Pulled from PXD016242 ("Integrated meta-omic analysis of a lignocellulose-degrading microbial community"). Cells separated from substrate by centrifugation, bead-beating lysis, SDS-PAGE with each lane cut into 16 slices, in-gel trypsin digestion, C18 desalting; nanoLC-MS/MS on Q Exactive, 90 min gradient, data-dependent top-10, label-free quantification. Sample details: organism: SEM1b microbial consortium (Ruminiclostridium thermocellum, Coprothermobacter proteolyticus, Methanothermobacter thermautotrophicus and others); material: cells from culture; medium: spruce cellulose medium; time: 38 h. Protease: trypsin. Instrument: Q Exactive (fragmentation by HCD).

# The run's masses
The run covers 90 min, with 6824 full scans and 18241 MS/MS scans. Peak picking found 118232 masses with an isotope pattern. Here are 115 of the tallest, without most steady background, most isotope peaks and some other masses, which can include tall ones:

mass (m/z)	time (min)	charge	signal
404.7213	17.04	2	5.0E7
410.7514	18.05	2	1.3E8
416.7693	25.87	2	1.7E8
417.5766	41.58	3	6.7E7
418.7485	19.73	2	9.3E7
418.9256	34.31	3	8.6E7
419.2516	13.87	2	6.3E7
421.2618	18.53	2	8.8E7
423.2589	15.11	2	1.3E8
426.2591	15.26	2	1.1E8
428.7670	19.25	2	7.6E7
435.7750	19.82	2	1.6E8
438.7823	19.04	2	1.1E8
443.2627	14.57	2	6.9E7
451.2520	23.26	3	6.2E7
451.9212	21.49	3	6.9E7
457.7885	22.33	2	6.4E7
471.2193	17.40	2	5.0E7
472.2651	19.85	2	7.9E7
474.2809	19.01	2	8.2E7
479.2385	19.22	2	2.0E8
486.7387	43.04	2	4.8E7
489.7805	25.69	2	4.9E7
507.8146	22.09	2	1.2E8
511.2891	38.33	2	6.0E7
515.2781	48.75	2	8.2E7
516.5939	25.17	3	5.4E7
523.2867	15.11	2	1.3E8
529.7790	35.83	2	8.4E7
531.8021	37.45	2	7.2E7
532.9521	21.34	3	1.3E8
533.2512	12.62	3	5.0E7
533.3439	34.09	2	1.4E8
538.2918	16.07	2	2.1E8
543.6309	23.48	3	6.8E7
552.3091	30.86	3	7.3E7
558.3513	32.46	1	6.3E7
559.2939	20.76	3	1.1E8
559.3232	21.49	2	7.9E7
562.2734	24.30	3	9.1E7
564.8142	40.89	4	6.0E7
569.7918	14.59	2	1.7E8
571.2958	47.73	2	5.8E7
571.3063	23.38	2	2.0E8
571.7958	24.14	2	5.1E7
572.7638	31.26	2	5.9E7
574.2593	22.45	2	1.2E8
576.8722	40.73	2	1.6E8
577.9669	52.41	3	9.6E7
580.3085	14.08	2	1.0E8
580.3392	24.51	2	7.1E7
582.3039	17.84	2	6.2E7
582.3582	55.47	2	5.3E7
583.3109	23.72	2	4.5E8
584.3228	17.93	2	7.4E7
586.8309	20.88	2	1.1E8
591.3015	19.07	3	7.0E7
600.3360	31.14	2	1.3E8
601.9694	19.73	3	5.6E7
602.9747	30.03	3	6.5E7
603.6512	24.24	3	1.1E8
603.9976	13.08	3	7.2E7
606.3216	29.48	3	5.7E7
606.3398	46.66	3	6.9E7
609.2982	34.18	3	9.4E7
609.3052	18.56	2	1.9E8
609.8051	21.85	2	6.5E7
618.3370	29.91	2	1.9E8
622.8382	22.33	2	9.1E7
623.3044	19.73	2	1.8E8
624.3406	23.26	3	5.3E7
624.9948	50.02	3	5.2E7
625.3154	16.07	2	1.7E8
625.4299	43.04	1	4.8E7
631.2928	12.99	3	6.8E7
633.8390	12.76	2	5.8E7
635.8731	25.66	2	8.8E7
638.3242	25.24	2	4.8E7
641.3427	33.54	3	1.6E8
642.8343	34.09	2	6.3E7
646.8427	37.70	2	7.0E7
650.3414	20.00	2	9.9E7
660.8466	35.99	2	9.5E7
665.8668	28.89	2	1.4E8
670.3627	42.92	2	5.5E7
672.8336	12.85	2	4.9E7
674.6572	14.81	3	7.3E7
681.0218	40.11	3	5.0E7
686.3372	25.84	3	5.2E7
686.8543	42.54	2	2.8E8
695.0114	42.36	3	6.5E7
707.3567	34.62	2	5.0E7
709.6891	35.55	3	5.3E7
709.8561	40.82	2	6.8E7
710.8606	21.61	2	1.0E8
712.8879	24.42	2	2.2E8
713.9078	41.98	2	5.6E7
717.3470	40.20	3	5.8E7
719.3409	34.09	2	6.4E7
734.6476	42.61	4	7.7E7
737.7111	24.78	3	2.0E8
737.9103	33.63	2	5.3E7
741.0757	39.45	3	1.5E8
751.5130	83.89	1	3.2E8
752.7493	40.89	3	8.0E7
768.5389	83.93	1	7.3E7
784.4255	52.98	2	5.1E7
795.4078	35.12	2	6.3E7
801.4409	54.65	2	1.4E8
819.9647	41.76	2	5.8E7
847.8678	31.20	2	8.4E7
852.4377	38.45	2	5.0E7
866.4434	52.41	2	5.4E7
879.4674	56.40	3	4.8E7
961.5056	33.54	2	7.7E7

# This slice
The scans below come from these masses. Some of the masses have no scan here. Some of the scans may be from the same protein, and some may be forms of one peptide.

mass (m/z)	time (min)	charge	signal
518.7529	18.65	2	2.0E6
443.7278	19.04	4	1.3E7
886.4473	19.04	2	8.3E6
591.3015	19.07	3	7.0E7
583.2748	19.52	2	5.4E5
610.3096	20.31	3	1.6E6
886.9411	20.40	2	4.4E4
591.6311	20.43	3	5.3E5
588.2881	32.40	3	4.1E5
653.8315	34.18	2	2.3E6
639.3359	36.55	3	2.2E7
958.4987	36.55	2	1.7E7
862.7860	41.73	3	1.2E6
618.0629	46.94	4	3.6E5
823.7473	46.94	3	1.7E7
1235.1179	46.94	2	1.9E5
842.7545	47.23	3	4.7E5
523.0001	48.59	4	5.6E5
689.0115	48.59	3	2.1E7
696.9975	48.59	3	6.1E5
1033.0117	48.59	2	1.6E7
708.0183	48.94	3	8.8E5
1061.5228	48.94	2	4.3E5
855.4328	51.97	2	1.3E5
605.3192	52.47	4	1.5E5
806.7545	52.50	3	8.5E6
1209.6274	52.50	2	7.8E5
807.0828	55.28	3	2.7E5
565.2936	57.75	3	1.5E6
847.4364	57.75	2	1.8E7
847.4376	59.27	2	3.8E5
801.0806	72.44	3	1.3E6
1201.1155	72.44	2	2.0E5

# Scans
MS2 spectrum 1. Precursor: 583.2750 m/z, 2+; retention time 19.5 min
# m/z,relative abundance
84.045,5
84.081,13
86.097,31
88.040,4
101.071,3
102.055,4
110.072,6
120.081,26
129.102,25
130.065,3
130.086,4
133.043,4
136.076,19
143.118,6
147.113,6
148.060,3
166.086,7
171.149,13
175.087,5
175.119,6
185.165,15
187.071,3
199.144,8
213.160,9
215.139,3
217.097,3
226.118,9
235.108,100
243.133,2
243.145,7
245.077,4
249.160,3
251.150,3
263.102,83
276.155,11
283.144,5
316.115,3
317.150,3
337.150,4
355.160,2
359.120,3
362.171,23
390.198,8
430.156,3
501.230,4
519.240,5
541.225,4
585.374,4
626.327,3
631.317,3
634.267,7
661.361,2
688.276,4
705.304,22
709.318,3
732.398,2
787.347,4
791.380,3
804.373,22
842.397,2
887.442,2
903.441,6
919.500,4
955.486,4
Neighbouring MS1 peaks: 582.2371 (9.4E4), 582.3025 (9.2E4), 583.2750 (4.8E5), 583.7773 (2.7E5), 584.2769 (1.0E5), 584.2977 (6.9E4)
Peak labels:
- Imm-E-18, 84.045
- Imm-K-17, 84.081
- a1, 88.040
- Imm-E, 102.055
- Imm-F, 120.081
- y1, 148.060
- VV-28 internal, 171.149
- AD internal, 187.071
- VV internal, 199.144
- a2, 235.108
- NK internal, 243.145
- DE internal, 245.077
- b2, 263.102
- y2, 276.155
- ADE internal, 316.115
- DEN internal, 359.120
- b3, 362.171
- y3, 390.198
- ADEN internal, 430.156
- y4-18, 501.230
- y4, 519.240
- y5, 634.267
- y6-17, 688.276
- y6, 705.304
- y7-17, 787.347
- y7, 804.373
- y8, 903.441
Putative peptide: DFVVADENKE (99%)
Protein: Phosphoglycerate kinase (pgk, B5Y8I0, Coprothermobacter proteolyticus)

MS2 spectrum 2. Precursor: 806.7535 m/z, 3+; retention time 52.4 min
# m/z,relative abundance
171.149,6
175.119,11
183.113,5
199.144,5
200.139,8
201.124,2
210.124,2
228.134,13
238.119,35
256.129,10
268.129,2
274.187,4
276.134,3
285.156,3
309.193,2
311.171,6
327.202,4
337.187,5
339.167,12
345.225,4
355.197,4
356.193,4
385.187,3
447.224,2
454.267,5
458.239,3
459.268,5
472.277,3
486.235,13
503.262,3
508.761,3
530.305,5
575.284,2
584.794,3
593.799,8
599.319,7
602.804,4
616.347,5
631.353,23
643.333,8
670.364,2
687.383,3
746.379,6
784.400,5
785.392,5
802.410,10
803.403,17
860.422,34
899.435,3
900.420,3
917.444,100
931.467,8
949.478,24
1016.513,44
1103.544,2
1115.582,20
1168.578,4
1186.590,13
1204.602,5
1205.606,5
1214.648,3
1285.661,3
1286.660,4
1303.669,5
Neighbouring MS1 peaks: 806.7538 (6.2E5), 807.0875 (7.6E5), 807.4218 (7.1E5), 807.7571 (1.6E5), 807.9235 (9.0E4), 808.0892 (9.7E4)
Peak labels:
- VV-28 internal, 171.149
- y1, 175.119
- TV-18 internal, 183.113
- VV internal, 199.144
- a2, 200.139
- TV internal, 201.124
- b2-18, 210.124
- b2, 228.134
- PGT-18 internal, 238.119
- PGT internal, 256.129
- b3-17, 268.129
- y2, 274.187
- GAF internal, 276.134
- b3, 285.156
- b4-17, 339.167
- y3, 345.225
- PGTV internal, 355.197
- b4, 356.193
- FLAD internal, 447.224
- PGTVV internal, 454.267
- y4, 459.268
- b5-17, 486.235
- b5, 503.262
- y11^2+, 508.761
- y5, 530.305
- b6-17, 599.319
- b6, 616.347
- y6, 631.353
- b7, 687.383
- y7, 746.379
- b8-18, 784.400
- b8, 802.410
- y8, 803.403
- y9, 860.422
- y10-18, 899.435
- y10-17, 900.420
- y10, 917.444
- b9-18, 931.467
- b9, 949.478
- y11, 1016.513
- b11, 1103.544
- y12, 1115.582
- b12-18, 1186.590
- b12, 1204.602
- b12 13C, 1205.606
- y13, 1214.648
- b13-18, 1285.661
- b13-18 13C, 1286.660
- b13, 1303.669
Putative peptide: QVGAFLADFPGTVVVGGGDTANAVR (99%)
Protein: Phosphoglycerate kinase (pgk, B5Y8I0, Coprothermobacter proteolyticus)

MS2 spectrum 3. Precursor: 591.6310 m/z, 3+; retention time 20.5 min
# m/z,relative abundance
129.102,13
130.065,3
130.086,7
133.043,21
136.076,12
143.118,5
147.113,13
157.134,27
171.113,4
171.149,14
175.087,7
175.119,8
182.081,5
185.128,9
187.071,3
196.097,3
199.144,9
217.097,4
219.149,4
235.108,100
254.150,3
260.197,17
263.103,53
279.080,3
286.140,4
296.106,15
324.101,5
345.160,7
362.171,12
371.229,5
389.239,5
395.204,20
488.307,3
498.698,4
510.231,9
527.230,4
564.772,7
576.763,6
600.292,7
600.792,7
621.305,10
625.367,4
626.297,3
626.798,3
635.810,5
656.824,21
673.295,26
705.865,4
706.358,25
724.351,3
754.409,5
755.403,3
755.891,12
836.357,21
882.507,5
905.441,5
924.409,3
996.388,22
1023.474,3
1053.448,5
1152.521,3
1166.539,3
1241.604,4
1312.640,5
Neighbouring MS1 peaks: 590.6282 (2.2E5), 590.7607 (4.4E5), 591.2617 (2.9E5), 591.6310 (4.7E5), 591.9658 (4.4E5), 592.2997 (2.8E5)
Compared with scan 1, the neutral mass is about 607.34 Da heavier. Shared peaks include scan 1's b2 and b3. Moved by the same mass: scan 1's y5 to 1241.604 (y10 here), y6 to 1312.640 (y11 here).
Peak labels:
- y1-18, 129.102
- y1-17, 130.086
- VA-28 internal, 143.118
- y1, 147.113
- VA internal, 171.113
- VV-28 internal, 171.149
- AD internal, 187.071
- VV internal, 199.144
- a2, 235.108
- y2, 260.197
- b2, 263.103
- VAD internal, 286.140
- b3, 362.171
- y3-18, 371.229
- y3, 389.239
- KEH internal, 395.204
- y4, 488.307
- N[Deamidated]KEH internal, 510.231
- y10^2+, 621.305
- y5, 625.367
- y11^2+, 656.824
- y12^2+, 706.358
- y6, 754.409
- y13^2+, 755.891
- y7, 882.507
- y10, 1241.604
- y11, 1312.640
Putative peptide: DFVVADEN[Deamidated]KEHVEIK (95%)
Protein: Phosphoglycerate kinase (pgk, B5Y8I0, Coprothermobacter proteolyticus)

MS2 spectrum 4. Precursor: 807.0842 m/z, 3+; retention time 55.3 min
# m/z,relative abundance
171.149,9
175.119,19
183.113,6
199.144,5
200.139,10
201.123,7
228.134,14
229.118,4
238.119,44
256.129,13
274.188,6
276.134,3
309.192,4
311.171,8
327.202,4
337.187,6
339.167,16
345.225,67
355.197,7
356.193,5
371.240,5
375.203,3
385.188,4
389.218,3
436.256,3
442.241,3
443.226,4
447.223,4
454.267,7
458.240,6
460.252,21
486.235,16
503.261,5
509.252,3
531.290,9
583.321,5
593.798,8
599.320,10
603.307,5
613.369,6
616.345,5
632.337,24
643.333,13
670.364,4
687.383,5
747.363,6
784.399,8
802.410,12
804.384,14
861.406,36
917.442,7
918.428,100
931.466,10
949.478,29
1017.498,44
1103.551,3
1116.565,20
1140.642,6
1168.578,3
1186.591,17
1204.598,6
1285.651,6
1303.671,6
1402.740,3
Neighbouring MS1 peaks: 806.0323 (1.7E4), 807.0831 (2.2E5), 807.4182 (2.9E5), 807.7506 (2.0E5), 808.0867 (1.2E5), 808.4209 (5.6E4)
Relative to scan 2, this peptide measures about 0.99 Da heavier. The peaks in common include that scan's b8, b9, b11, b12, b13, y1, y2 and y3. Moved by the same mass: scan 2's y4 to 460.252, y5 to 531.290, y6 to 632.337, y7 to 747.363, y8 to 804.384.
Peak labels:
- VV-28 internal, 171.149
- y1, 175.119
- TV-18 internal, 183.113
- VV internal, 199.144
- a2, 200.139
- TV internal, 201.123
- b2, 228.134
- PGT-18 internal, 238.119
- PGT internal, 256.129
- y2, 274.188
- GAF internal, 276.134
- b4-17, 339.167
- y3, 345.225
- PGTV internal, 355.197
- b4, 356.193
- VGAF internal, 375.203
- GAFL internal, 389.218
- y4-18, 442.241
- y4-17, 443.226
- FLAD internal, 447.223
- PGTVV internal, 454.267
- y4, 460.252
- b5-17, 486.235
- b5, 503.261
- y11^2+, 509.252
- y5, 531.290
- b6-17, 599.320
- b6, 616.345
- y6, 632.337
- b7, 687.383
- y7, 747.363
- b8-18, 784.399
- b8, 802.410
- y8, 804.384
- y9, 861.406
- y10, 918.428
- b9-18, 931.466
- b9, 949.478
- y11, 1017.498
- b11, 1103.551
- y12, 1116.565
- b12-18, 1186.591
- b12, 1204.598
- b13-18, 1285.651
- b13, 1303.671
- b14, 1402.740
Putative peptide: QVGAFLADFPGTVVVGGGDTAN[Deamidated]AVR (99%)
Protein: Phosphoglycerate kinase (pgk, B5Y8I0, Coprothermobacter proteolyticus)

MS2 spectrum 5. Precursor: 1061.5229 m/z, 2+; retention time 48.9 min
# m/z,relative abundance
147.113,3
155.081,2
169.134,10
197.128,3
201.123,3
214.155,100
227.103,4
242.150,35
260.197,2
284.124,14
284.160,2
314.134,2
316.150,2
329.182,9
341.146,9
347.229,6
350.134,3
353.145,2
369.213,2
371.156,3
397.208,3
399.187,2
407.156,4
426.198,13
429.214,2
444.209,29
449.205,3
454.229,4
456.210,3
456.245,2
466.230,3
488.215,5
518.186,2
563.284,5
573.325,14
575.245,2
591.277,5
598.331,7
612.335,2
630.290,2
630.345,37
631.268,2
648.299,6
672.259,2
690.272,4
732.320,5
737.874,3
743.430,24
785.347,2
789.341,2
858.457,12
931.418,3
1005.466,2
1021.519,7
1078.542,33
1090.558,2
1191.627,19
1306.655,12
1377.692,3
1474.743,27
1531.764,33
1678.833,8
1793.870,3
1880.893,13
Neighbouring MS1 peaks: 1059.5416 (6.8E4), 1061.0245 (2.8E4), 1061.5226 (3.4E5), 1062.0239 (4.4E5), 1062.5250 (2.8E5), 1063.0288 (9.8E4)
Peak labels:
- y1, 147.113
- GP internal, 155.081
- IS internal, 201.123
- a2, 214.155
- PE internal, 227.103
- b2, 242.150
- y2, 260.197
- PAD internal, 284.124
- PES internal, 314.134
- ISD internal, 316.150
- b3, 329.182
- GPAD internal, 341.146
- y3, 347.229
- SDF internal, 350.134
- GPES internal, 371.156
- PADI internal, 397.208
- SDFG internal, 407.156
- b4-18, 426.198
- b4, 444.209
- DIGY internal, 449.205
- PADIG internal, 454.229
- a5, 563.284
- y5, 573.325
- b5, 591.277
- y6-18, 612.335
- b6-18, 630.290
- y6, 630.345
- b6, 648.299
- y14^2+, 737.874
- y7, 743.430
- y8, 858.457
- b9, 931.418
- y9, 1021.519
- y10, 1078.542
- y11, 1191.627
- y12, 1306.655
- y13, 1377.692
- y14, 1474.743
- y15, 1531.764
- y16, 1678.833
- y17, 1793.870
- y18, 1880.893
Putative peptide: [Carbamidomethyl]-AISDFGPADIGYDIGPESIK (50%)
Protein: Phosphoglycerate kinase (pgk, B5Y8I0, Coprothermobacter proteolyticus), if the peptide is right

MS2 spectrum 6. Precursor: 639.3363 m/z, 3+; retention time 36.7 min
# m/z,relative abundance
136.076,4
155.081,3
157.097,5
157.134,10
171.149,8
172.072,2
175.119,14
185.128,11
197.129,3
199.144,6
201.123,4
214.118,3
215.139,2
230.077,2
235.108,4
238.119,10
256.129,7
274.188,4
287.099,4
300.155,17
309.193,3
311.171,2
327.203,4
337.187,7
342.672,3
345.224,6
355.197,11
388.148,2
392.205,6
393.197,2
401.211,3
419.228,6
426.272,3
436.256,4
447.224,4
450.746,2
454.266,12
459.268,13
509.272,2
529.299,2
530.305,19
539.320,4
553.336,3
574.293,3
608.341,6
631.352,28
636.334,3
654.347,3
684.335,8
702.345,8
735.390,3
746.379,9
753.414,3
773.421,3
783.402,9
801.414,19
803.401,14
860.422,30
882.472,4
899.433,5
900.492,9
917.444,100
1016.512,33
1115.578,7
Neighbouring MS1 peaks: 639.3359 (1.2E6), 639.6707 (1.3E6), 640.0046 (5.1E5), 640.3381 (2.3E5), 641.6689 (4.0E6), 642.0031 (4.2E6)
Relative to scan 2, this peptide measures about 502.25 Da lighter. Shared peaks include that scan's y5, y6, y7, y8, y9, y10, y11 and y12. Shifted by that mass: scan 2's b7 to 185.128 (b2 here), b8 to 300.155 (b3 here), b9 to 447.224 (b4 here), b12 to 702.345 (b7 here), b13 to 801.414 (b8 here).
Peak labels:
- PG internal, 155.081
- VG internal, 157.097
- a2, 157.134
- VV-28 internal, 171.149
- GGG internal, 172.072
- y1, 175.119
- b2, 185.128
- VV internal, 199.144
- TV internal, 201.123
- VGG internal, 214.118
- GGD internal, 230.077
- PGT-18 internal, 238.119
- PGT internal, 256.129
- y2, 274.188
- GGGD internal, 287.099
- b3, 300.155
- y3, 345.224
- PGTV internal, 355.197
- y8-18^2+, 393.197
- a4, 419.228
- b4, 447.224
- PGTVV internal, 454.266
- y4, 459.268
- y5, 530.305
- PGTVVV internal, 553.336
- y6, 631.352
- b7-18, 684.335
- b7, 702.345
- y16^2+, 735.390
- y7, 746.379
- a8, 773.421
- b8-18, 783.402
- b8, 801.414
- y8, 803.401
- y9, 860.422
- b9-18, 882.472
- y10-18, 899.433
- y10, 917.444
- y11, 1016.512
- y12, 1115.578
Putative peptide: LADFPGTVVVGGGDTANAVR (99%)
Protein: Phosphoglycerate kinase (pgk, B5Y8I0, Coprothermobacter proteolyticus)

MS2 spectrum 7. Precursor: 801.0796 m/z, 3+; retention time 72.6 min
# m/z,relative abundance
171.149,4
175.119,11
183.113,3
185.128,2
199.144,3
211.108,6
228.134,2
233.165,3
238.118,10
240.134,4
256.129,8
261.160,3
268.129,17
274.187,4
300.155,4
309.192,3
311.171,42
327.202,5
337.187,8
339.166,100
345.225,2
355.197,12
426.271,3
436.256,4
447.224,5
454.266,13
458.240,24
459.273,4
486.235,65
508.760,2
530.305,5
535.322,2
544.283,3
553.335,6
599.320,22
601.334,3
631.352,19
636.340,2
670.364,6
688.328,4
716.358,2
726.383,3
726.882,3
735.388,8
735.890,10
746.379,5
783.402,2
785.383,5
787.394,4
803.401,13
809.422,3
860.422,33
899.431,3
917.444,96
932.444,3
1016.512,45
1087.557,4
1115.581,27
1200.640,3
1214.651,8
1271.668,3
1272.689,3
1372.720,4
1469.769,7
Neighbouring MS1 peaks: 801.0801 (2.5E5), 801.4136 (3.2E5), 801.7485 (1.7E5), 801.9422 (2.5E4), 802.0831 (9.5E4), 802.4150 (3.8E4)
Compared with scan 2, the neutral mass is about 17.02 Da lighter. The peaks in common include scan 2's y7, y8, y9, y10, y11, y11^2+, y12 and y13. Moved by the same mass: that scan's b2 to 211.108, b3 to 268.129, b4 to 339.166, b5 to 486.235, b6 to 599.320.
Peak labels:
- VV-28 internal, 171.149
- y1, 175.119
- a2, 183.113
- LA internal, 185.128
- VV internal, 199.144
- b2, 211.108
- VGA internal, 228.134
- FL-28 internal, 233.165
- PGT-18 internal, 238.118
- a3, 240.134
- PGT internal, 256.129
- FL internal, 261.160
- b3, 268.129
- y2, 274.187
- LAD internal, 300.155
- a4, 311.171
- b4, 339.166
- y3, 345.225
- PGTV internal, 355.197
- FLAD internal, 447.224
- PGTVV internal, 454.266
- a5, 458.240
- b5, 486.235
- y11^2+, 508.760
- y5, 530.305
- PGTVVV internal, 553.335
- b6, 599.320
- y6, 631.352
- y16-18^2+, 726.383
- y16-17^2+, 726.882
- y16^2+, 735.388
- y16^2+ 13C, 735.890
- y7, 746.379
- b8, 785.383
- y8, 803.401
- y9, 860.422
- y10-18, 899.431
- y10, 917.444
- b9, 932.444
- y11, 1016.512
- y23-17^2+, 1087.557
- y12, 1115.581
- y13, 1214.651
- y15, 1372.720
- y16, 1469.769
Putative peptide: [Gln->pyro-Glu]-QVGAFLADFPGTVVVGGGDTANAVR (99%)
Protein: Phosphoglycerate kinase (pgk, B5Y8I0, Coprothermobacter proteolyticus)

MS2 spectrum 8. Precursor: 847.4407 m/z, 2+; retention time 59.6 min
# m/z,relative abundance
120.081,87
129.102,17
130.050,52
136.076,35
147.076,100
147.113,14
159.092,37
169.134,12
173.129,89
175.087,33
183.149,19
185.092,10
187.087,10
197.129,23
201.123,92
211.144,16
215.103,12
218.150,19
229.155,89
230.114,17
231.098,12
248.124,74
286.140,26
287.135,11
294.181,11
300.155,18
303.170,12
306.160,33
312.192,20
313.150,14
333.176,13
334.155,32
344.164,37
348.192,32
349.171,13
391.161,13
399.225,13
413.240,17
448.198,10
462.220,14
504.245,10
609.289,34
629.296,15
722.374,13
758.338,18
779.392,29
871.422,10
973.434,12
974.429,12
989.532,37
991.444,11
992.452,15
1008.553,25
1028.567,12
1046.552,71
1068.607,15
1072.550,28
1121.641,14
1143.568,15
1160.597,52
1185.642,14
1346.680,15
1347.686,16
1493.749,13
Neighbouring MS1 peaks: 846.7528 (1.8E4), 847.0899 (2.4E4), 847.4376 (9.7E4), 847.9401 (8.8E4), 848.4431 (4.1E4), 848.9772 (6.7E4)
Peak labels:
- Imm-F, 120.081
- y1-18, 129.102
- y1, 147.113
- Imm-W, 159.092
- a2, 173.129
- b2, 201.123
- y2, 218.150
- y3, 333.176
- b3, 348.192
- FWN internal, 448.198
- y4, 462.220
- y5, 609.289
- y6, 722.374
- y7, 779.392
- y9, 989.532
- y10, 1046.552
- y11-17, 1143.568
- y11, 1160.597
- y12, 1346.680
- y12 13C, 1347.686
- y13, 1493.749
Putative peptide: TVFWNGPLGLFEDAK (90%)
Protein: Phosphoglycerate kinase (pgk, B5Y8I0, Coprothermobacter proteolyticus)

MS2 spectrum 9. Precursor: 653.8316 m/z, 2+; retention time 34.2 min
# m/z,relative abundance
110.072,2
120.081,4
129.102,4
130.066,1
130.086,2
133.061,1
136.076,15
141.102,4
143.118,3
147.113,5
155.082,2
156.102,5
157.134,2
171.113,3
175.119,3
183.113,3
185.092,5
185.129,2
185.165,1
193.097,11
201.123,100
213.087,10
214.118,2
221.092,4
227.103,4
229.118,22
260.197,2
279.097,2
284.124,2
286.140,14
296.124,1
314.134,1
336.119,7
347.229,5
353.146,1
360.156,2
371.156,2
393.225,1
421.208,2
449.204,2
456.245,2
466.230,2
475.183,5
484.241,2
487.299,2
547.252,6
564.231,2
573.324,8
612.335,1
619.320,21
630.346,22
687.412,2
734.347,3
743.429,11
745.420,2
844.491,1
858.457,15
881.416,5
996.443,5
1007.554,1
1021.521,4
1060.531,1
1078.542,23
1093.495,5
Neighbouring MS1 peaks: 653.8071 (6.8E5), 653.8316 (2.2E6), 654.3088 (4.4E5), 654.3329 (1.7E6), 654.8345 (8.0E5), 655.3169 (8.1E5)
Peak labels:
- y1-18, 129.102
- y1-17, 130.086
- Imm-Y, 136.076
- IG-28 internal, 143.118
- y1, 147.113
- GP internal, 155.082
- IG internal, 171.113
- GY-28 internal, 193.097
- a2, 201.123
- GY internal, 221.092
- PE internal, 227.103
- b2, 229.118
- y2, 260.197
- YD internal, 279.097
- GPE internal, 284.124
- b3, 286.140
- PES-18 internal, 296.124
- PES internal, 314.134
- GYD internal, 336.119
- y3, 347.229
- GPES internal, 371.156
- a4, 421.208
- b4, 449.204
- b5, 564.231
- y5, 573.324
- y6-18, 612.335
- y6, 630.346
- y7, 743.429
- y8, 858.457
- y9, 1021.521
- y10-18, 1060.531
- y10, 1078.542
Putative peptide: DIGYDIGPESIK (99%)
Protein: Phosphoglycerate kinase (pgk, B5Y8I0, Coprothermobacter proteolyticus)

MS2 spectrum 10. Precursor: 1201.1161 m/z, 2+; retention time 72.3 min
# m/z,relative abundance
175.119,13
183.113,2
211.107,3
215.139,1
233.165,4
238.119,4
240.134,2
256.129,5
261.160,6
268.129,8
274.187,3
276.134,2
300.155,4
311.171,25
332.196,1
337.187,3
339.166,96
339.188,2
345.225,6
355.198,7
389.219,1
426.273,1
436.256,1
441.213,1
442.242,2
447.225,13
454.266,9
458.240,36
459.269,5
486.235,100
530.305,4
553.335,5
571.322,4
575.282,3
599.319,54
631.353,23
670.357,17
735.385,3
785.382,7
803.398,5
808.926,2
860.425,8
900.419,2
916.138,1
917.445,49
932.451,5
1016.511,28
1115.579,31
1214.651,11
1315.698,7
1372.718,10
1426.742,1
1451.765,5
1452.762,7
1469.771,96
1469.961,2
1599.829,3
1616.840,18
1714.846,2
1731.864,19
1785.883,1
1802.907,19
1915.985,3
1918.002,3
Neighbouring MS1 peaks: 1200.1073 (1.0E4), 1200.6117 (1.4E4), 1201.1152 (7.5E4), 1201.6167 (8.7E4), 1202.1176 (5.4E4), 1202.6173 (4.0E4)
The same neutral mass as scan 7, at another charge and at about the same time. The peaks in common include that scan's y9, y10, y11, y12, y13, y15, y16 and y16^2+.
Peak labels:
- y1, 175.119
- a2, 183.113
- b2, 211.107
- FL-28 internal, 233.165
- PGT-18 internal, 238.119
- a3, 240.134
- PGT internal, 256.129
- FL internal, 261.160
- b3, 268.129
- y2, 274.187
- GAF internal, 276.134
- LAD internal, 300.155
- a4, 311.171
- AFL internal, 332.196
- b4, 339.166
- y3, 345.225
- PGTV internal, 355.198
- GAFL internal, 389.219
- y4-17, 442.242
- FLAD internal, 447.225
- PGTVV internal, 454.266
- a5, 458.240
- y4, 459.269
- b5, 486.235
- y5, 530.305
- PGTVVV internal, 553.335
- a6, 571.322
- b6, 599.319
- y6, 631.353
- b7, 670.357
- y16^2+, 735.385
- b8, 785.382
- y8, 803.398
- y17^2+, 808.926
- y9, 860.425
- y10-17, 900.419
- y10, 917.445
- b9, 932.451
- y11, 1016.511
- y12, 1115.579
- y13, 1214.651
- y14, 1315.698
- y15, 1372.718
- y16-18, 1451.765
- y16-18 13C, 1452.762
- y16, 1469.771
- y17, 1616.840
- y18-17, 1714.846
- y18, 1731.864
- y19-17, 1785.883
- y19, 1802.907
- y20, 1915.985
Putative peptide: [Gln->pyro-Glu]-QVGAFLADFPGTVVVGGGDTANAVR (99%)
Protein: Phosphoglycerate kinase (pgk, B5Y8I0, Coprothermobacter proteolyticus)

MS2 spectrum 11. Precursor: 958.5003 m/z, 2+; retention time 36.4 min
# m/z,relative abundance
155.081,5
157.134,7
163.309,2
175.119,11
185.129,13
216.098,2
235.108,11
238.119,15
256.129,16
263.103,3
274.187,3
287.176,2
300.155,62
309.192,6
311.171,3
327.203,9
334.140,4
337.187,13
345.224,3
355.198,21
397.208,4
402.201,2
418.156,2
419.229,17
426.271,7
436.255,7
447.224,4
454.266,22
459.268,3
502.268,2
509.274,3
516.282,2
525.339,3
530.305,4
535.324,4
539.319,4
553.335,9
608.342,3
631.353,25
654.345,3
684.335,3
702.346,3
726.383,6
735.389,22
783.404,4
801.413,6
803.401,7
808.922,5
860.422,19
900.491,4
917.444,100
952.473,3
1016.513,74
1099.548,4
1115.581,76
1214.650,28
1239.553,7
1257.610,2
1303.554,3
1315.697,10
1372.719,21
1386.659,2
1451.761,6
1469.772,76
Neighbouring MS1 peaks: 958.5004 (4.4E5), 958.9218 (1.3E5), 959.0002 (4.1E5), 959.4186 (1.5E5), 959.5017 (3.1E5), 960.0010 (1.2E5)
The same neutral mass as scan 6, in a different charge state and at about the same time. The peaks in common include scan 6's y5, y6, y8, y9, y10, y11, y12 and y16^2+.
Peak labels:
- PG internal, 155.081
- a2, 157.134
- y1, 175.119
- b2, 185.129
- DF-28 internal, 235.108
- PGT-18 internal, 238.119
- PGT internal, 256.129
- DF internal, 263.103
- y2, 274.187
- b3, 300.155
- ADF internal, 334.140
- y3, 345.224
- PGTV internal, 355.198
- a4, 419.229
- b4, 447.224
- PGTVV internal, 454.266
- y4, 459.268
- y5, 530.305
- PGTVVV internal, 553.335
- y6, 631.353
- b7-18, 684.335
- b7, 702.346
- y16-18^2+, 726.383
- y16^2+, 735.389
- b8-18, 783.404
- b8, 801.413
- y8, 803.401
- y17^2+, 808.922
- y9, 860.422
- b9, 900.491
- y10, 917.444
- y11, 1016.513
- y12, 1115.581
- y13, 1214.650
- y14, 1315.697
- y15, 1372.719
- y16-18, 1451.761
- y16, 1469.772
Putative peptide: LADFPGTVVVGGGDTANAVR (99%)
Protein: Phosphoglycerate kinase (pgk, B5Y8I0, Coprothermobacter proteolyticus)

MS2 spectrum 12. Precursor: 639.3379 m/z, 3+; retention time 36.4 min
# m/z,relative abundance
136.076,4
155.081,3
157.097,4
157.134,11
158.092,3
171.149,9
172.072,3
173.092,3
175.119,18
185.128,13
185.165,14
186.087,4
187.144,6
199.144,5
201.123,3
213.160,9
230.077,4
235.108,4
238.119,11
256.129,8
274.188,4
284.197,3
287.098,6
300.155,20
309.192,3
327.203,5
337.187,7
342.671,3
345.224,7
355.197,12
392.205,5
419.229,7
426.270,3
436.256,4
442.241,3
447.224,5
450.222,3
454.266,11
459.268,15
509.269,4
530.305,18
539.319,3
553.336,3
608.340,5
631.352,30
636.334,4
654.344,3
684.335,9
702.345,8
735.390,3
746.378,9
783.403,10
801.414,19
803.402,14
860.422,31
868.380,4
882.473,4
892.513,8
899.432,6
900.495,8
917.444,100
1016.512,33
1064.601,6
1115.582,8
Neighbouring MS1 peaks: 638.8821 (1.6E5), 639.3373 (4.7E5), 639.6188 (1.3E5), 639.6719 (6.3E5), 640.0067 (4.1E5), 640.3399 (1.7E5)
Same precursor as scan 6 and at about the same time. Shared peaks include scan 6's y6, y7, y8, y9, y10, y11, y12 and y16^2+.
Peak labels:
- PG internal, 155.081
- VG internal, 157.097
- a2, 157.134
- y1-17, 158.092
- VV-28 internal, 171.149
- GGG internal, 172.072
- TA internal, 173.092
- y1, 175.119
- b2, 185.128
- AN internal, 186.087
- VV internal, 199.144
- TV internal, 201.123
- GGD internal, 230.077
- PGT-18 internal, 238.119
- PGT internal, 256.129
- y2, 274.188
- GGGD internal, 287.098
- b3, 300.155
- y3, 345.224
- PGTV internal, 355.197
- a4, 419.229
- y4-17, 442.241
- b4, 447.224
- y10-18^2+, 450.222
- PGTVV internal, 454.266
- y4, 459.268
- y5, 530.305
- PGTVVV internal, 553.336
- y6, 631.352
- b7-18, 684.335
- b7, 702.345
- y16^2+, 735.390
- y7, 746.378
- b8-18, 783.403
- b8, 801.414
- y8, 803.402
- y9, 860.422
- b9-18, 882.473
- y10-18, 899.432
- y10, 917.444
- y11, 1016.512
- y12, 1115.582
Putative peptide: LADFPGTVVVGGGDTANAVR (99%)
Protein: Phosphoglycerate kinase (pgk, B5Y8I0, Coprothermobacter proteolyticus)

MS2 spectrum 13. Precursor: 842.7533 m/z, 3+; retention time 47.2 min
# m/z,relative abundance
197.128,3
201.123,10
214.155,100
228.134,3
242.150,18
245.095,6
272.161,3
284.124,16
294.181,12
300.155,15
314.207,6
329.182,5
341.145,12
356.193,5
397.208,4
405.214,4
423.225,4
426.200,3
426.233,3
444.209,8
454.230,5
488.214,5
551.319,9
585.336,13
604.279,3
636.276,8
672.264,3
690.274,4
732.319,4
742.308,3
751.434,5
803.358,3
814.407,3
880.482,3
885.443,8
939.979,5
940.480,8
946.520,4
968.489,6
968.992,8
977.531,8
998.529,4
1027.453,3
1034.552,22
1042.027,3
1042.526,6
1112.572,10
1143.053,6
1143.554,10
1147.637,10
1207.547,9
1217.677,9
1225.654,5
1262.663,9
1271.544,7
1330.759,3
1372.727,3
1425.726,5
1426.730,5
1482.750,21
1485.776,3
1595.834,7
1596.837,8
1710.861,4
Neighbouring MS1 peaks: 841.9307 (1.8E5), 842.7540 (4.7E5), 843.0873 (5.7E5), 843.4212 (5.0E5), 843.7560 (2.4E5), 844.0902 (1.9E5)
Peak labels:
- IS internal, 201.123
- a2, 214.155
- b2, 242.150
- PAD internal, 284.124
- y2, 294.181
- ADI internal, 300.155
- b3, 329.182
- GPAD internal, 341.145
- PADI internal, 397.208
- y3-18, 405.214
- y3, 423.225
- b4-18, 426.200
- b4, 444.209
- PADIG internal, 454.230
- y4, 551.319
- y6, 751.434
- y7, 880.482
- y17^2+, 939.979
- y17^2+ 13C, 940.480
- y18^2+, 968.489
- y18^2+ 13C, 968.992
- y8, 977.531
- y9, 1034.552
- y19^2+, 1042.027
- y19^2+ 13C, 1042.526
- y21^2+, 1143.053
- y21^2+ 13C, 1143.554
- y10, 1147.637
- y11, 1262.663
- y12, 1425.726
- y12 13C, 1426.730
- y13, 1482.750
- y14, 1595.834
- y14 13C, 1596.837
- y15, 1710.861
Putative peptide: [Carbamidomethyl]-AISDFGPADIGYDIGPESIKEFK (65%)
Protein: Phosphoglycerate kinase (pgk, B5Y8I0, Coprothermobacter proteolyticus), if the peptide is right

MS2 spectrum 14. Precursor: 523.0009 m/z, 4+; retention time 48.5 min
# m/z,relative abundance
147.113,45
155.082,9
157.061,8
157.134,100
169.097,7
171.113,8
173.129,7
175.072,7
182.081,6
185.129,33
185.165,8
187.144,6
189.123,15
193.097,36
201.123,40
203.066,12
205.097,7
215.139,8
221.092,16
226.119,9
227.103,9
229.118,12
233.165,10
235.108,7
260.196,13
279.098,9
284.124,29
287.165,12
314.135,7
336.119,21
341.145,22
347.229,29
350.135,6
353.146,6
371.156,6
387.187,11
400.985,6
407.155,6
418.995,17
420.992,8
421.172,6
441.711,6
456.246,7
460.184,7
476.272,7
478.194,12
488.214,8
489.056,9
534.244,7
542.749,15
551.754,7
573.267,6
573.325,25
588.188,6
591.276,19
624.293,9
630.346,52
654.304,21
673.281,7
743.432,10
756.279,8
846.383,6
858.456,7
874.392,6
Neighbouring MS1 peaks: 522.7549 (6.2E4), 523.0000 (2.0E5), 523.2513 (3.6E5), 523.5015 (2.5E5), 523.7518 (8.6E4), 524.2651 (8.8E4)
Compared with scan 9, the neutral mass is about 782.33 Da heavier. Shared peaks include that scan's y1, y2, y3, y5, y6 and y7.
Peak labels:
- y1, 147.113
- GP internal, 155.082
- a2, 157.134
- PA internal, 169.097
- IG internal, 171.113
- IS-28 internal, 173.129
- SD-28 internal, 175.072
- b2, 185.129
- GY-28 internal, 193.097
- IS internal, 201.123
- SD internal, 203.066
- FG internal, 205.097
- GY internal, 221.092
- GPA internal, 226.119
- PE internal, 227.103
- DI internal, 229.118
- y2, 260.196
- PAD internal, 284.124
- y5^2+, 287.165
- PES internal, 314.135
- GPAD internal, 341.145
- y3, 347.229
- SDF internal, 350.135
- GPES internal, 371.156
- b4, 387.187
- SDFG internal, 407.155
- y8^2+, 441.711
- y4, 476.272
- y10-18^2+, 542.749
- y10^2+, 551.754
- b6-18, 573.267
- y5, 573.325
- b6, 591.276
- y6, 630.346
- y7, 743.432
- b9, 874.392
Putative peptide: AISDFGPADIGYDIGPESIK plus an aluminium ion in place of three protons (+23.958 Da), site not determined (90%)
Protein: Phosphoglycerate kinase (pgk, B5Y8I0, Coprothermobacter proteolyticus)

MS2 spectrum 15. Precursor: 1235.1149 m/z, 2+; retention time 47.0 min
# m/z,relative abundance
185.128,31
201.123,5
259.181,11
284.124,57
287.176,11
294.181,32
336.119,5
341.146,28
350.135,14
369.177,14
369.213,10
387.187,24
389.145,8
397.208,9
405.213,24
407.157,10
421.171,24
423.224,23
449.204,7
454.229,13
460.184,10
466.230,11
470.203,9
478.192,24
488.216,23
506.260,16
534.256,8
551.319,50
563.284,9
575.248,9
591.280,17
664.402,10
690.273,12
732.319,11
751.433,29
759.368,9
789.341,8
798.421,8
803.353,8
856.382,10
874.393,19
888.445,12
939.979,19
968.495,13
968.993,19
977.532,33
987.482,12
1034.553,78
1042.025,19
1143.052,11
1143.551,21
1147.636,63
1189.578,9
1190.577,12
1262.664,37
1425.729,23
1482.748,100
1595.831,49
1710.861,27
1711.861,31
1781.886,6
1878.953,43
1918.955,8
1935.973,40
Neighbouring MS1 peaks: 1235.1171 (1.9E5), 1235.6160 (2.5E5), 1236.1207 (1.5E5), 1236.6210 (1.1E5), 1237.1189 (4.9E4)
Relative to scan 14, this peptide measures about 380.24 Da heavier. Shared peaks include that scan's b2, b4, b6 and b9.
Peak labels:
- b2, 185.128
- IS internal, 201.123
- PAD internal, 284.124
- y2, 294.181
- GYD internal, 336.119
- GPAD internal, 341.146
- SDF internal, 350.135
- b4-18, 369.177
- b4, 387.187
- PADI internal, 397.208
- y3-18, 405.213
- SDFG internal, 407.157
- y3, 423.224
- DIGY internal, 449.204
- PADIG internal, 454.229
- a5, 506.260
- b5, 534.256
- y4, 551.319
- a6, 563.284
- b6, 591.280
- y5, 664.402
- y6, 751.433
- b8, 759.368
- y14^2+, 798.421
- b9-18, 856.382
- b9, 874.393
- y17^2+, 939.979
- y18^2+, 968.495
- y18^2+ 13C, 968.993
- y8, 977.532
- b10, 987.482
- y9, 1034.553
- y19^2+, 1042.025
- y21^2+, 1143.052
- y21^2+ 13C, 1143.551
- y10, 1147.636
- y11, 1262.664
- y12, 1425.729
- y13, 1482.748
- y14, 1595.831
- y15, 1710.861
- y15 13C, 1711.861
- y16, 1781.886
- y17, 1878.953
- y18-17, 1918.955
- y18, 1935.973
Putative peptide: AISDFGPADIGYDIGPESIKEFK (99%)
Protein: Phosphoglycerate kinase (pgk, B5Y8I0, Coprothermobacter proteolyticus)

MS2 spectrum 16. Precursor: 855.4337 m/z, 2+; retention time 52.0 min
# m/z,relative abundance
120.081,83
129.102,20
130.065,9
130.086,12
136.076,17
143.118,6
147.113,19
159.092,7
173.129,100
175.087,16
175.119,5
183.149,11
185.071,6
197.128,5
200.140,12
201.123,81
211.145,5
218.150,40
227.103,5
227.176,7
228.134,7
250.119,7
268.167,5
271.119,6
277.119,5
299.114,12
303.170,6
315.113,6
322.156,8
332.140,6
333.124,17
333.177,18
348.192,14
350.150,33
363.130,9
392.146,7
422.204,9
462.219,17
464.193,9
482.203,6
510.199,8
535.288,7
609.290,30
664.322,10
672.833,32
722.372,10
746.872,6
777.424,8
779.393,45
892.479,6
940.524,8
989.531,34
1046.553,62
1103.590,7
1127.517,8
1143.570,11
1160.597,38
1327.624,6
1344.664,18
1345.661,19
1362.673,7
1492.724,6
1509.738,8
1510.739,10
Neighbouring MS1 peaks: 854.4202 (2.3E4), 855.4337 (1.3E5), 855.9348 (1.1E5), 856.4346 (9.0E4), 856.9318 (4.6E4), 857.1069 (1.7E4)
Against scan 8, the neutral mass is about 15.99 Da heavier. Shared peaks include that scan's y3, y4, y5, y6, y7, y9, y10 and y11. Moved by the same mass: scan 8's y12 to 1362.673, y13 to 1509.738.
Peak labels:
- Imm-F, 120.081
- y1-18, 129.102
- y1-17, 130.086
- y1, 147.113
- Imm-W, 159.092
- a2, 173.129
- PL-28 internal, 183.149
- y2-18, 200.140
- b2, 201.123
- PL internal, 211.145
- y2, 218.150
- GPL internal, 268.167
- FE internal, 277.119
- FW[Oxidation]-28 internal, 322.156
- y3, 333.177
- b3, 348.192
- FW[Oxidation] internal, 350.150
- FED internal, 392.146
- y4, 462.219
- FW[Oxidation]N internal, 464.193
- y5, 609.290
- y12-18^2+, 672.833
- y6, 722.372
- y7, 779.393
- y8, 892.479
- y9, 989.531
- y10, 1046.553
- y11-17, 1143.570
- y11, 1160.597
- y12-18, 1344.664
- y12-18 13C, 1345.661
- y12, 1362.673
- b13, 1492.724
- y13, 1509.738
- y13 13C, 1510.739
Putative peptide: TVFW[Oxidation]NGPLGLFEDAK (90%)
Protein: Phosphoglycerate kinase (pgk, B5Y8I0, Coprothermobacter proteolyticus)

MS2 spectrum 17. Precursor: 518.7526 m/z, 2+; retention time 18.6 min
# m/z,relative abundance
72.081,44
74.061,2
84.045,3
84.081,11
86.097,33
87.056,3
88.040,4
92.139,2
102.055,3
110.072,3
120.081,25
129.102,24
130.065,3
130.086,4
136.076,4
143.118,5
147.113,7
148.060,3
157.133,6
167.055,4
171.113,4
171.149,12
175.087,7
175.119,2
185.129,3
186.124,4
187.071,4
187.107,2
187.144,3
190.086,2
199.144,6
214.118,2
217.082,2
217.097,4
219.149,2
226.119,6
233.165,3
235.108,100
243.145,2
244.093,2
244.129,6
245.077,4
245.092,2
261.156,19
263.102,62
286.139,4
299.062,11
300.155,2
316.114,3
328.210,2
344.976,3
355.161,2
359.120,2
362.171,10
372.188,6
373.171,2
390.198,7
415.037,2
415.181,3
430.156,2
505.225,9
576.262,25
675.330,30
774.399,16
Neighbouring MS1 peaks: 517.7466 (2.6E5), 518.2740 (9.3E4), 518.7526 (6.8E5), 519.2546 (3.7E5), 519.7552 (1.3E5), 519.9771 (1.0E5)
Against scan 1, the neutral mass is about 129.04 Da lighter. The peaks in common include that scan's b2 and b3. Shifted by that mass: scan 1's y2 to 147.113 (y1 here), y3 to 261.156 (y2 here), y4 to 390.198 (y3 here), y5 to 505.225 (y4 here), y6 to 576.262 (y5 here).
Peak labels:
- Imm-V, 72.081
- Imm-E-18, 84.045
- Imm-K-17, 84.081
- Imm-N, 87.056
- a1, 88.040
- Imm-E, 102.055
- Imm-F, 120.081
- y1-18, 129.102
- y1-17, 130.086
- VA-28 internal, 143.118
- y1, 147.113
- VA internal, 171.113
- VV-28 internal, 171.149
- AD internal, 187.071
- VV internal, 199.144
- DE-28 internal, 217.082
- a2, 235.108
- y2-18, 243.145
- EN internal, 244.093
- y2-17, 244.129
- DE internal, 245.077
- b2-18, 245.092
- y2, 261.156
- b2, 263.102
- VAD internal, 286.139
- ADE internal, 316.114
- DEN internal, 359.120
- b3, 362.171
- y3-18, 372.188
- y3-17, 373.171
- y3, 390.198
- VADE internal, 415.181
- ADEN internal, 430.156
- y4, 505.225
- y5, 576.262
- y6, 675.330
- y7, 774.399
Putative peptide: DFVVADENK (99%)
Protein: Phosphoglycerate kinase (pgk, B5Y8I0, Coprothermobacter proteolyticus)

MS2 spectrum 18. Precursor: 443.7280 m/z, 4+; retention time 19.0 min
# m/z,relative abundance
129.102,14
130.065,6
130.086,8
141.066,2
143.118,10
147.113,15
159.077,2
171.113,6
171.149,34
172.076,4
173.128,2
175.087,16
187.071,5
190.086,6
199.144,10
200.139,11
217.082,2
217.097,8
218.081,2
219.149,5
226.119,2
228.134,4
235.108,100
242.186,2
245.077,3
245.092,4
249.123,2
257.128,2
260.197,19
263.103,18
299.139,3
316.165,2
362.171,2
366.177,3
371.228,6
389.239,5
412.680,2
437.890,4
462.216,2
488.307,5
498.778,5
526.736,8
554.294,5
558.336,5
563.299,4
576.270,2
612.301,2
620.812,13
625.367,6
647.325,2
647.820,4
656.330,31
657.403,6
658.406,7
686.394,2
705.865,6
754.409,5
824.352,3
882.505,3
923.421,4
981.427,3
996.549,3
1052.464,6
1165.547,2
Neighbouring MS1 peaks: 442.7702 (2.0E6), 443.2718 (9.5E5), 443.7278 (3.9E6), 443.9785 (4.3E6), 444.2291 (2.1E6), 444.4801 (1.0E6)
Relative to scan 3, this peptide measures about 0.99 Da lighter. Shared peaks include scan 3's b3, y1, y2, y3, y4, y5, y6 and y7. Shifted by that mass, divided by the ion's charge: scan 3's y10^2+ to 620.812, y11^2+ to 656.330, y12^2+ to 705.865.
Peak labels:
- y1-18, 129.102
- y1-17, 130.086
- VA-28 internal, 143.118
- y1, 147.113
- AD-28 internal, 159.077
- VA internal, 171.113
- VV-28 internal, 171.149
- AD internal, 187.071
- VV internal, 199.144
- DE-28 internal, 217.082
- a2, 235.108
- y2-18, 242.186
- DE internal, 245.077
- b2-18, 245.092
- y2, 260.197
- b2, 263.103
- b3, 362.171
- EHV internal, 366.177
- y3-18, 371.228
- y3, 389.239
- y11^3+, 437.890
- y4, 488.307
- y8^2+, 498.778
- y9-18^2+, 554.294
- y9^2+, 563.299
- y10-17^2+, 612.301
- y10^2+, 620.812
- y5, 625.367
- y11-18^2+, 647.325
- y11-17^2+, 647.820
- y11^2+, 656.330
- y12^2+, 705.865
- y6, 754.409
- y7, 882.505
- y8, 996.549
Putative peptide: DFVVADENKEHVEIK (99%)
Protein: Phosphoglycerate kinase (pgk, B5Y8I0, Coprothermobacter proteolyticus)

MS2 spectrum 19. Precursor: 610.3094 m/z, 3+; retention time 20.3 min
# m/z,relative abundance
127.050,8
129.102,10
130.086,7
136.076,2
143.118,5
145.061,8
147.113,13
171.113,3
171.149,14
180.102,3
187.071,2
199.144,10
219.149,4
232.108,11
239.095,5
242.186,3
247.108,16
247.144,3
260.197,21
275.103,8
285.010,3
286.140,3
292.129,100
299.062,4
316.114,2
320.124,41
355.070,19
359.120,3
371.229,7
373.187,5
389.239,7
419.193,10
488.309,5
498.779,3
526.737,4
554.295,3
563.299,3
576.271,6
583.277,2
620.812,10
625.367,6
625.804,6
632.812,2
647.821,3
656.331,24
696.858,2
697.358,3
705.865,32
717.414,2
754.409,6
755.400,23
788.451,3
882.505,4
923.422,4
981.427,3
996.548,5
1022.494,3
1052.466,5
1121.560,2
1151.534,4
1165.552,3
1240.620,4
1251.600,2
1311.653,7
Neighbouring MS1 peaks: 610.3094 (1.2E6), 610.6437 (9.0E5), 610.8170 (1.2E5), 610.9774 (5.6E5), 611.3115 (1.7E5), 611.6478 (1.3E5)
Against scan 18, the neutral mass is about 57.02 Da heavier. Recurring here: scan 18's y6, y7, y8, y8^2+, y9^2+, y10^2+, y11^2+ and y12^2+. Shifted by that mass: that scan's b2 to 320.124, b3 to 419.193.
Peak labels:
- y1-18, 129.102
- y1-17, 130.086
- VA-28 internal, 143.118
- a1, 145.061
- y1, 147.113
- VA internal, 171.113
- VV-28 internal, 171.149
- AD internal, 187.071
- VV internal, 199.144
- FV-28 internal, 219.149
- y2-18, 242.186
- FV internal, 247.144
- y2, 260.197
- VAD internal, 286.140
- a2, 292.129
- ADE internal, 316.114
- b2, 320.124
- DEN internal, 359.120
- y3-18, 371.229
- y3, 389.239
- b3, 419.193
- y4, 488.309
- y8^2+, 498.779
- y9-18^2+, 554.295
- y9^2+, 563.299
- y10^2+, 620.812
- y5, 625.367
- y11-17^2+, 647.821
- y11^2+, 656.331
- y12-18^2+, 696.858
- y12-17^2+, 697.358
- y12^2+, 705.865
- y6, 754.409
- y13^2+, 755.400
- y7, 882.505
- y8, 996.548
- y10, 1240.620
- y11, 1311.653
Putative peptide: [Carbamidomethyl]-DFVVADENKEHVEIK (65%) or D[Carbamidomethyl]FVVADENKEHVEIK (5%)
Same sequence; the site is what is uncertain.
Protein: Phosphoglycerate kinase (pgk, B5Y8I0, Coprothermobacter proteolyticus), if the peptide is right

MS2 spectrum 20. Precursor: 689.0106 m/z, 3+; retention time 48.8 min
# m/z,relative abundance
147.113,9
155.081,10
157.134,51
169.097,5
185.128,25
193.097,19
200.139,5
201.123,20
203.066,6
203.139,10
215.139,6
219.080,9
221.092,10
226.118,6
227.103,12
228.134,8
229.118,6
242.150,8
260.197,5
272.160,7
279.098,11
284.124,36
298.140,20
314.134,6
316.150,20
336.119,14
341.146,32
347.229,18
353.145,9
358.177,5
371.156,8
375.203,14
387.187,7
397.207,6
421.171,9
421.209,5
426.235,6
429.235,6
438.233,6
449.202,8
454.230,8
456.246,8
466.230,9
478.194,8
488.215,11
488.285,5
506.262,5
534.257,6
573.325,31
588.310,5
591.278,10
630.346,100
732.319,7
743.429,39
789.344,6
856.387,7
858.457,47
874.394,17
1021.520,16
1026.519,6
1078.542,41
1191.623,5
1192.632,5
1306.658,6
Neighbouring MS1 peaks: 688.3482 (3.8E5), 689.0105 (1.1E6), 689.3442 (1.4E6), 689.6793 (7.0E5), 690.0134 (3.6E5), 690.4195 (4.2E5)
Relative to scan 14, this peptide measures about 23.96 Da lighter. Shared peaks include scan 14's b6, b9, y1, y2, y3, y5, y6 and y7.
Peak labels:
- y1, 147.113
- GP internal, 155.081
- a2, 157.134
- PA internal, 169.097
- b2, 185.128
- GY-28 internal, 193.097
- IS internal, 201.123
- SD internal, 203.066
- GY internal, 221.092
- GPA internal, 226.118
- PE internal, 227.103
- DI internal, 229.118
- y2, 260.197
- b3, 272.160
- YD internal, 279.098
- PAD internal, 284.124
- ISD-18 internal, 298.140
- PES internal, 314.134
- ISD internal, 316.150
- GYD internal, 336.119
- GPAD internal, 341.146
- y3, 347.229
- GPES internal, 371.156
- b4, 387.187
- PADI internal, 397.207
- DIGY internal, 449.202
- PADIG internal, 454.230
- a5, 506.262
- b5, 534.257
- y5, 573.325
- b6, 591.278
- y6, 630.346
- y7, 743.429
- b9-18, 856.387
- y8, 858.457
- b9, 874.394
- y9, 1021.520
- y10, 1078.542
- y11, 1191.623
- y11 13C, 1192.632
- y12, 1306.658
Putative peptide: AISDFGPADIGYDIGPESIK (99%)
Protein: Phosphoglycerate kinase (pgk, B5Y8I0, Coprothermobacter proteolyticus)

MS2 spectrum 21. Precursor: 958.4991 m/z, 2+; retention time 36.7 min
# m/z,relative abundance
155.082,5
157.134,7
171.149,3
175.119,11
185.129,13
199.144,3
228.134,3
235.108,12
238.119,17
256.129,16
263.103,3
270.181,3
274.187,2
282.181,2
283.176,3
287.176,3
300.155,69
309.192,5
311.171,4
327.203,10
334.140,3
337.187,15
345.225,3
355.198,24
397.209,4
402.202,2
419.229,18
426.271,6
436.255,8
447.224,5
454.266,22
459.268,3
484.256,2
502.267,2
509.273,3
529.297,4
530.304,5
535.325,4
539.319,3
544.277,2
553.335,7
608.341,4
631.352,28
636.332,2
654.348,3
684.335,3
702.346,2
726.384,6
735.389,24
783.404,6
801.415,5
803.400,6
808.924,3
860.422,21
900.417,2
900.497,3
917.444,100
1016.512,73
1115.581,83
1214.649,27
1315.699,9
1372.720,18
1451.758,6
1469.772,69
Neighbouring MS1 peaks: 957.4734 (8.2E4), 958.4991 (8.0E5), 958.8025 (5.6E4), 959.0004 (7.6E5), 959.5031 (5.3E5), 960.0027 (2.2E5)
Same precursor as scan 11 and at about the same time. Shared peaks include that scan's y11, y12, y13, y14, y15, y16, y16^2+ and y17^2+.
Peak labels:
- PG internal, 155.082
- a2, 157.134
- VV-28 internal, 171.149
- y1, 175.119
- b2, 185.129
- VV internal, 199.144
- DF-28 internal, 235.108
- PGT-18 internal, 238.119
- PGT internal, 256.129
- DF internal, 263.103
- y2, 274.187
- b3, 300.155
- ADF internal, 334.140
- y3, 345.225
- PGTV internal, 355.198
- a4, 419.229
- b4, 447.224
- PGTVV internal, 454.266
- y4, 459.268
- y5, 530.304
- b5, 544.277
- PGTVVV internal, 553.335
- y6, 631.352
- b7-18, 684.335
- b7, 702.346
- y16-18^2+, 726.384
- y16^2+, 735.389
- b8-18, 783.404
- b8, 801.415
- y8, 803.400
- y17^2+, 808.924
- y9, 860.422
- y10-17, 900.417
- y10, 917.444
- y11, 1016.512
- y12, 1115.581
- y13, 1214.649
- y14, 1315.699
- y15, 1372.720
- y16-18, 1451.758
- y16, 1469.772
Putative peptide: LADFPGTVVVGGGDTANAVR (99%)
Protein: Phosphoglycerate kinase (pgk, B5Y8I0, Coprothermobacter proteolyticus)

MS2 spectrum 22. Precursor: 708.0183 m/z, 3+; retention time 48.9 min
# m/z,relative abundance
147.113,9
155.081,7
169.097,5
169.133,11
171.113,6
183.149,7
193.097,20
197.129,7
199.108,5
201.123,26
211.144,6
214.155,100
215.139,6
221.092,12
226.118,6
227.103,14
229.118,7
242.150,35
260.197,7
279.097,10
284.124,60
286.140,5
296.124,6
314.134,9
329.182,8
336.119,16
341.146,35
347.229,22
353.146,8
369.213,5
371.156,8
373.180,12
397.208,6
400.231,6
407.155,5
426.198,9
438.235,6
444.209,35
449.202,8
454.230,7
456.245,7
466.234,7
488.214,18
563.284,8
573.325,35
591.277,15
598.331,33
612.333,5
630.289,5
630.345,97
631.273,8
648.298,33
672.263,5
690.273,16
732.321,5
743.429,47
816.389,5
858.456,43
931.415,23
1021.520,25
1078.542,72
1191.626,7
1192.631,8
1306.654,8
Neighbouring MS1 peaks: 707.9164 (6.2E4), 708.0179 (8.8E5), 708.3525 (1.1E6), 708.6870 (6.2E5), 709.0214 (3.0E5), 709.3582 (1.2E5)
Against scan 20, this peptide measures about 57.02 Da heavier. Shared peaks include that scan's y5, y6, y7, y8, y9, y10, y11 and y12. Moved by the same mass: scan 20's b2 to 242.150, b3 to 329.182, b4 to 444.209, b5 to 591.277, b6 to 648.298.
Peak labels:
- y1, 147.113
- GP internal, 155.081
- PA internal, 169.097
- IG internal, 171.113
- GY-28 internal, 193.097
- PE-28 internal, 199.108
- IS internal, 201.123
- a2, 214.155
- GY internal, 221.092
- GPA internal, 226.118
- PE internal, 227.103
- DI internal, 229.118
- b2, 242.150
- y2, 260.197
- YD internal, 279.097
- PAD internal, 284.124
- DIG internal, 286.140
- PES-18 internal, 296.124
- PES internal, 314.134
- b3, 329.182
- GYD internal, 336.119
- GPAD internal, 341.146
- y3, 347.229
- GPES internal, 371.156
- PADI internal, 397.208
- SDFG internal, 407.155
- b4-18, 426.198
- b4, 444.209
- DIGY internal, 449.202
- PADIG internal, 454.230
- a5, 563.284
- y5, 573.325
- b5, 591.277
- y6-18, 612.333
- b6-18, 630.289
- y6, 630.345
- b6, 648.298
- y7, 743.429
- b8, 816.389
- y8, 858.456
- b9, 931.415
- y9, 1021.520
- y10, 1078.542
- y11, 1191.626
- y11 13C, 1192.631
- y12, 1306.654
Putative peptide: [Carbamidomethyl]-AISDFGPADIGYDIGPESIK (70%)
Protein: Phosphoglycerate kinase (pgk, B5Y8I0, Coprothermobacter proteolyticus), if the peptide is right

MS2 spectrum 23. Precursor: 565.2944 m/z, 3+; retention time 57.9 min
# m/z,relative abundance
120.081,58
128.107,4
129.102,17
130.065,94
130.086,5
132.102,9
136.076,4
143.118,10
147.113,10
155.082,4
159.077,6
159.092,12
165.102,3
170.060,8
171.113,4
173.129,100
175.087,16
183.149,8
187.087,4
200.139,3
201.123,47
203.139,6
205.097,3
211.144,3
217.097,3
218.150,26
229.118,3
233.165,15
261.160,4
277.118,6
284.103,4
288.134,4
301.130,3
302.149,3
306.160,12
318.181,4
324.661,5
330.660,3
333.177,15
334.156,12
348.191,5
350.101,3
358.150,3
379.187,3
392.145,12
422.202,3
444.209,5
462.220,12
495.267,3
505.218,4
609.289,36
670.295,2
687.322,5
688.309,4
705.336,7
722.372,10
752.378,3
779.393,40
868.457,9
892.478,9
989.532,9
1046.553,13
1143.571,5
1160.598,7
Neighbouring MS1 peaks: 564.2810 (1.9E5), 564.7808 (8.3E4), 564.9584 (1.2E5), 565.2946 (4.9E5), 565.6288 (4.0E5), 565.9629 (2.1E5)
The same neutral mass as scan 8, in a different charge state, but 2 min earlier. Shared peaks include scan 8's y3, y4, y5, y6, y7, y9, y10 and y11.
Peak labels:
- Imm-F, 120.081
- y1-18, 129.102
- y1-17, 130.086
- LG-28 internal, 143.118
- y1, 147.113
- GP internal, 155.082
- Imm-W, 159.092
- LG internal, 171.113
- a2, 173.129
- PL-28 internal, 183.149
- y2-18, 200.139
- b2, 201.123
- PL internal, 211.144
- y2, 218.150
- LF-28 internal, 233.165
- LF internal, 261.160
- FE internal, 277.118
- WN internal, 301.130
- FW-28 internal, 306.160
- GLF internal, 318.181
- y3, 333.177
- FW internal, 334.156
- b3, 348.191
- WNG internal, 358.150
- FED internal, 392.145
- y4-18, 444.209
- y4, 462.220
- y9^2+, 495.267
- FWNG internal, 505.218
- y5, 609.289
- b6-18, 687.322
- b6-17, 688.309
- b6, 705.336
- y6, 722.372
- y7, 779.393
- y8, 892.478
- y9, 989.532
- y10, 1046.553
- y11-17, 1143.571
- y11, 1160.598
Putative peptide: TVFWNGPLGLFEDAK (99%)
Protein: Phosphoglycerate kinase (pgk, B5Y8I0, Coprothermobacter proteolyticus)

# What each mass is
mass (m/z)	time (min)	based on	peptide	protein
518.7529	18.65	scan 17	DFVVADENK	pgk
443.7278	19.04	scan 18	DFVVADENKEHVEIK	pgk
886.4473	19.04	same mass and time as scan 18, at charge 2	DFVVADENKEHVEIK	pgk
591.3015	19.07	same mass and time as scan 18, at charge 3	DFVVADENKEHVEIK	pgk
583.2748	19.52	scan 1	DFVVADENKE	pgk
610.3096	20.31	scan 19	[Carbamidomethyl]-DFVVADENKEHVEIK (uncertain)	pgk, if the peptide is right
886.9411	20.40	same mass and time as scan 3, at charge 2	DFVVADEN[Deamidated]KEHVEIK	pgk
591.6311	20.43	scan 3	DFVVADEN[Deamidated]KEHVEIK	pgk
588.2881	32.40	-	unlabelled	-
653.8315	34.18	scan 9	DIGYDIGPESIK	pgk
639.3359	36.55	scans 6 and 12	LADFPGTVVVGGGDTANAVR	pgk
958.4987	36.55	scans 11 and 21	LADFPGTVVVGGGDTANAVR	pgk
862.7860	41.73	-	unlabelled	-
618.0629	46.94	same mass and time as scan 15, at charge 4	AISDFGPADIGYDIGPESIKEFK	pgk
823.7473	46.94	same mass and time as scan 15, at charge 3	AISDFGPADIGYDIGPESIKEFK	pgk
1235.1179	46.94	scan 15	AISDFGPADIGYDIGPESIKEFK	pgk
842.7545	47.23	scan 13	[Carbamidomethyl]-AISDFGPADIGYDIGPESIKEFK (uncertain)	pgk, if the peptide is right
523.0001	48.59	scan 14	AISDFGPADIGYDIGPESIK, carrying an aluminium ion in place of three protons (+23.958 Da) at an undetermined site	pgk
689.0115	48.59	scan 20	AISDFGPADIGYDIGPESIK	pgk
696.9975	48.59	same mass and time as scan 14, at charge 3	AISDFGPADIGYDIGPESIK with an aluminium ion in place of three protons (+23.958 Da) (unlocalised)	pgk
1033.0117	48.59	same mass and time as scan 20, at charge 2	AISDFGPADIGYDIGPESIK	pgk
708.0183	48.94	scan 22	[Carbamidomethyl]-AISDFGPADIGYDIGPESIK (uncertain)	pgk, if the peptide is right
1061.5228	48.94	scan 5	[Carbamidomethyl]-AISDFGPADIGYDIGPESIK (uncertain)	pgk, if the peptide is right
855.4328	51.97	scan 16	TVFW[Oxidation]NGPLGLFEDAK	pgk
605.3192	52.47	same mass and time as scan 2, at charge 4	QVGAFLADFPGTVVVGGGDTANAVR	pgk
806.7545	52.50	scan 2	QVGAFLADFPGTVVVGGGDTANAVR	pgk
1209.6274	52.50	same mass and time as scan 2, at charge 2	QVGAFLADFPGTVVVGGGDTANAVR	pgk
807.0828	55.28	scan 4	QVGAFLADFPGTVVVGGGDTAN[Deamidated]AVR	pgk
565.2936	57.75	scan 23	TVFWNGPLGLFEDAK	pgk
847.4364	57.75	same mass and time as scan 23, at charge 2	TVFWNGPLGLFEDAK	pgk
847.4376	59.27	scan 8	TVFWNGPLGLFEDAK	pgk
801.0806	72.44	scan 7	[Gln->pyro-Glu]-QVGAFLADFPGTVVVGGGDTANAVR	pgk
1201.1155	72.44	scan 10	[Gln->pyro-Glu]-QVGAFLADFPGTVVVGGGDTANAVR	pgk

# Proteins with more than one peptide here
- Scans 1, 2, 3, 4, 6, 7, 8, 9, 10, 11, 12, 14, 15, 16, 17, 18, 20, 21 and 23: 9 peptides of Phosphoglycerate kinase (pgk, B5Y8I0, Coprothermobacter proteolyticus). These scans cover residues 266-303, 311-325 and 332-356 of its 393 residues. Scans 5, 13, 19 and 22 may belong here too.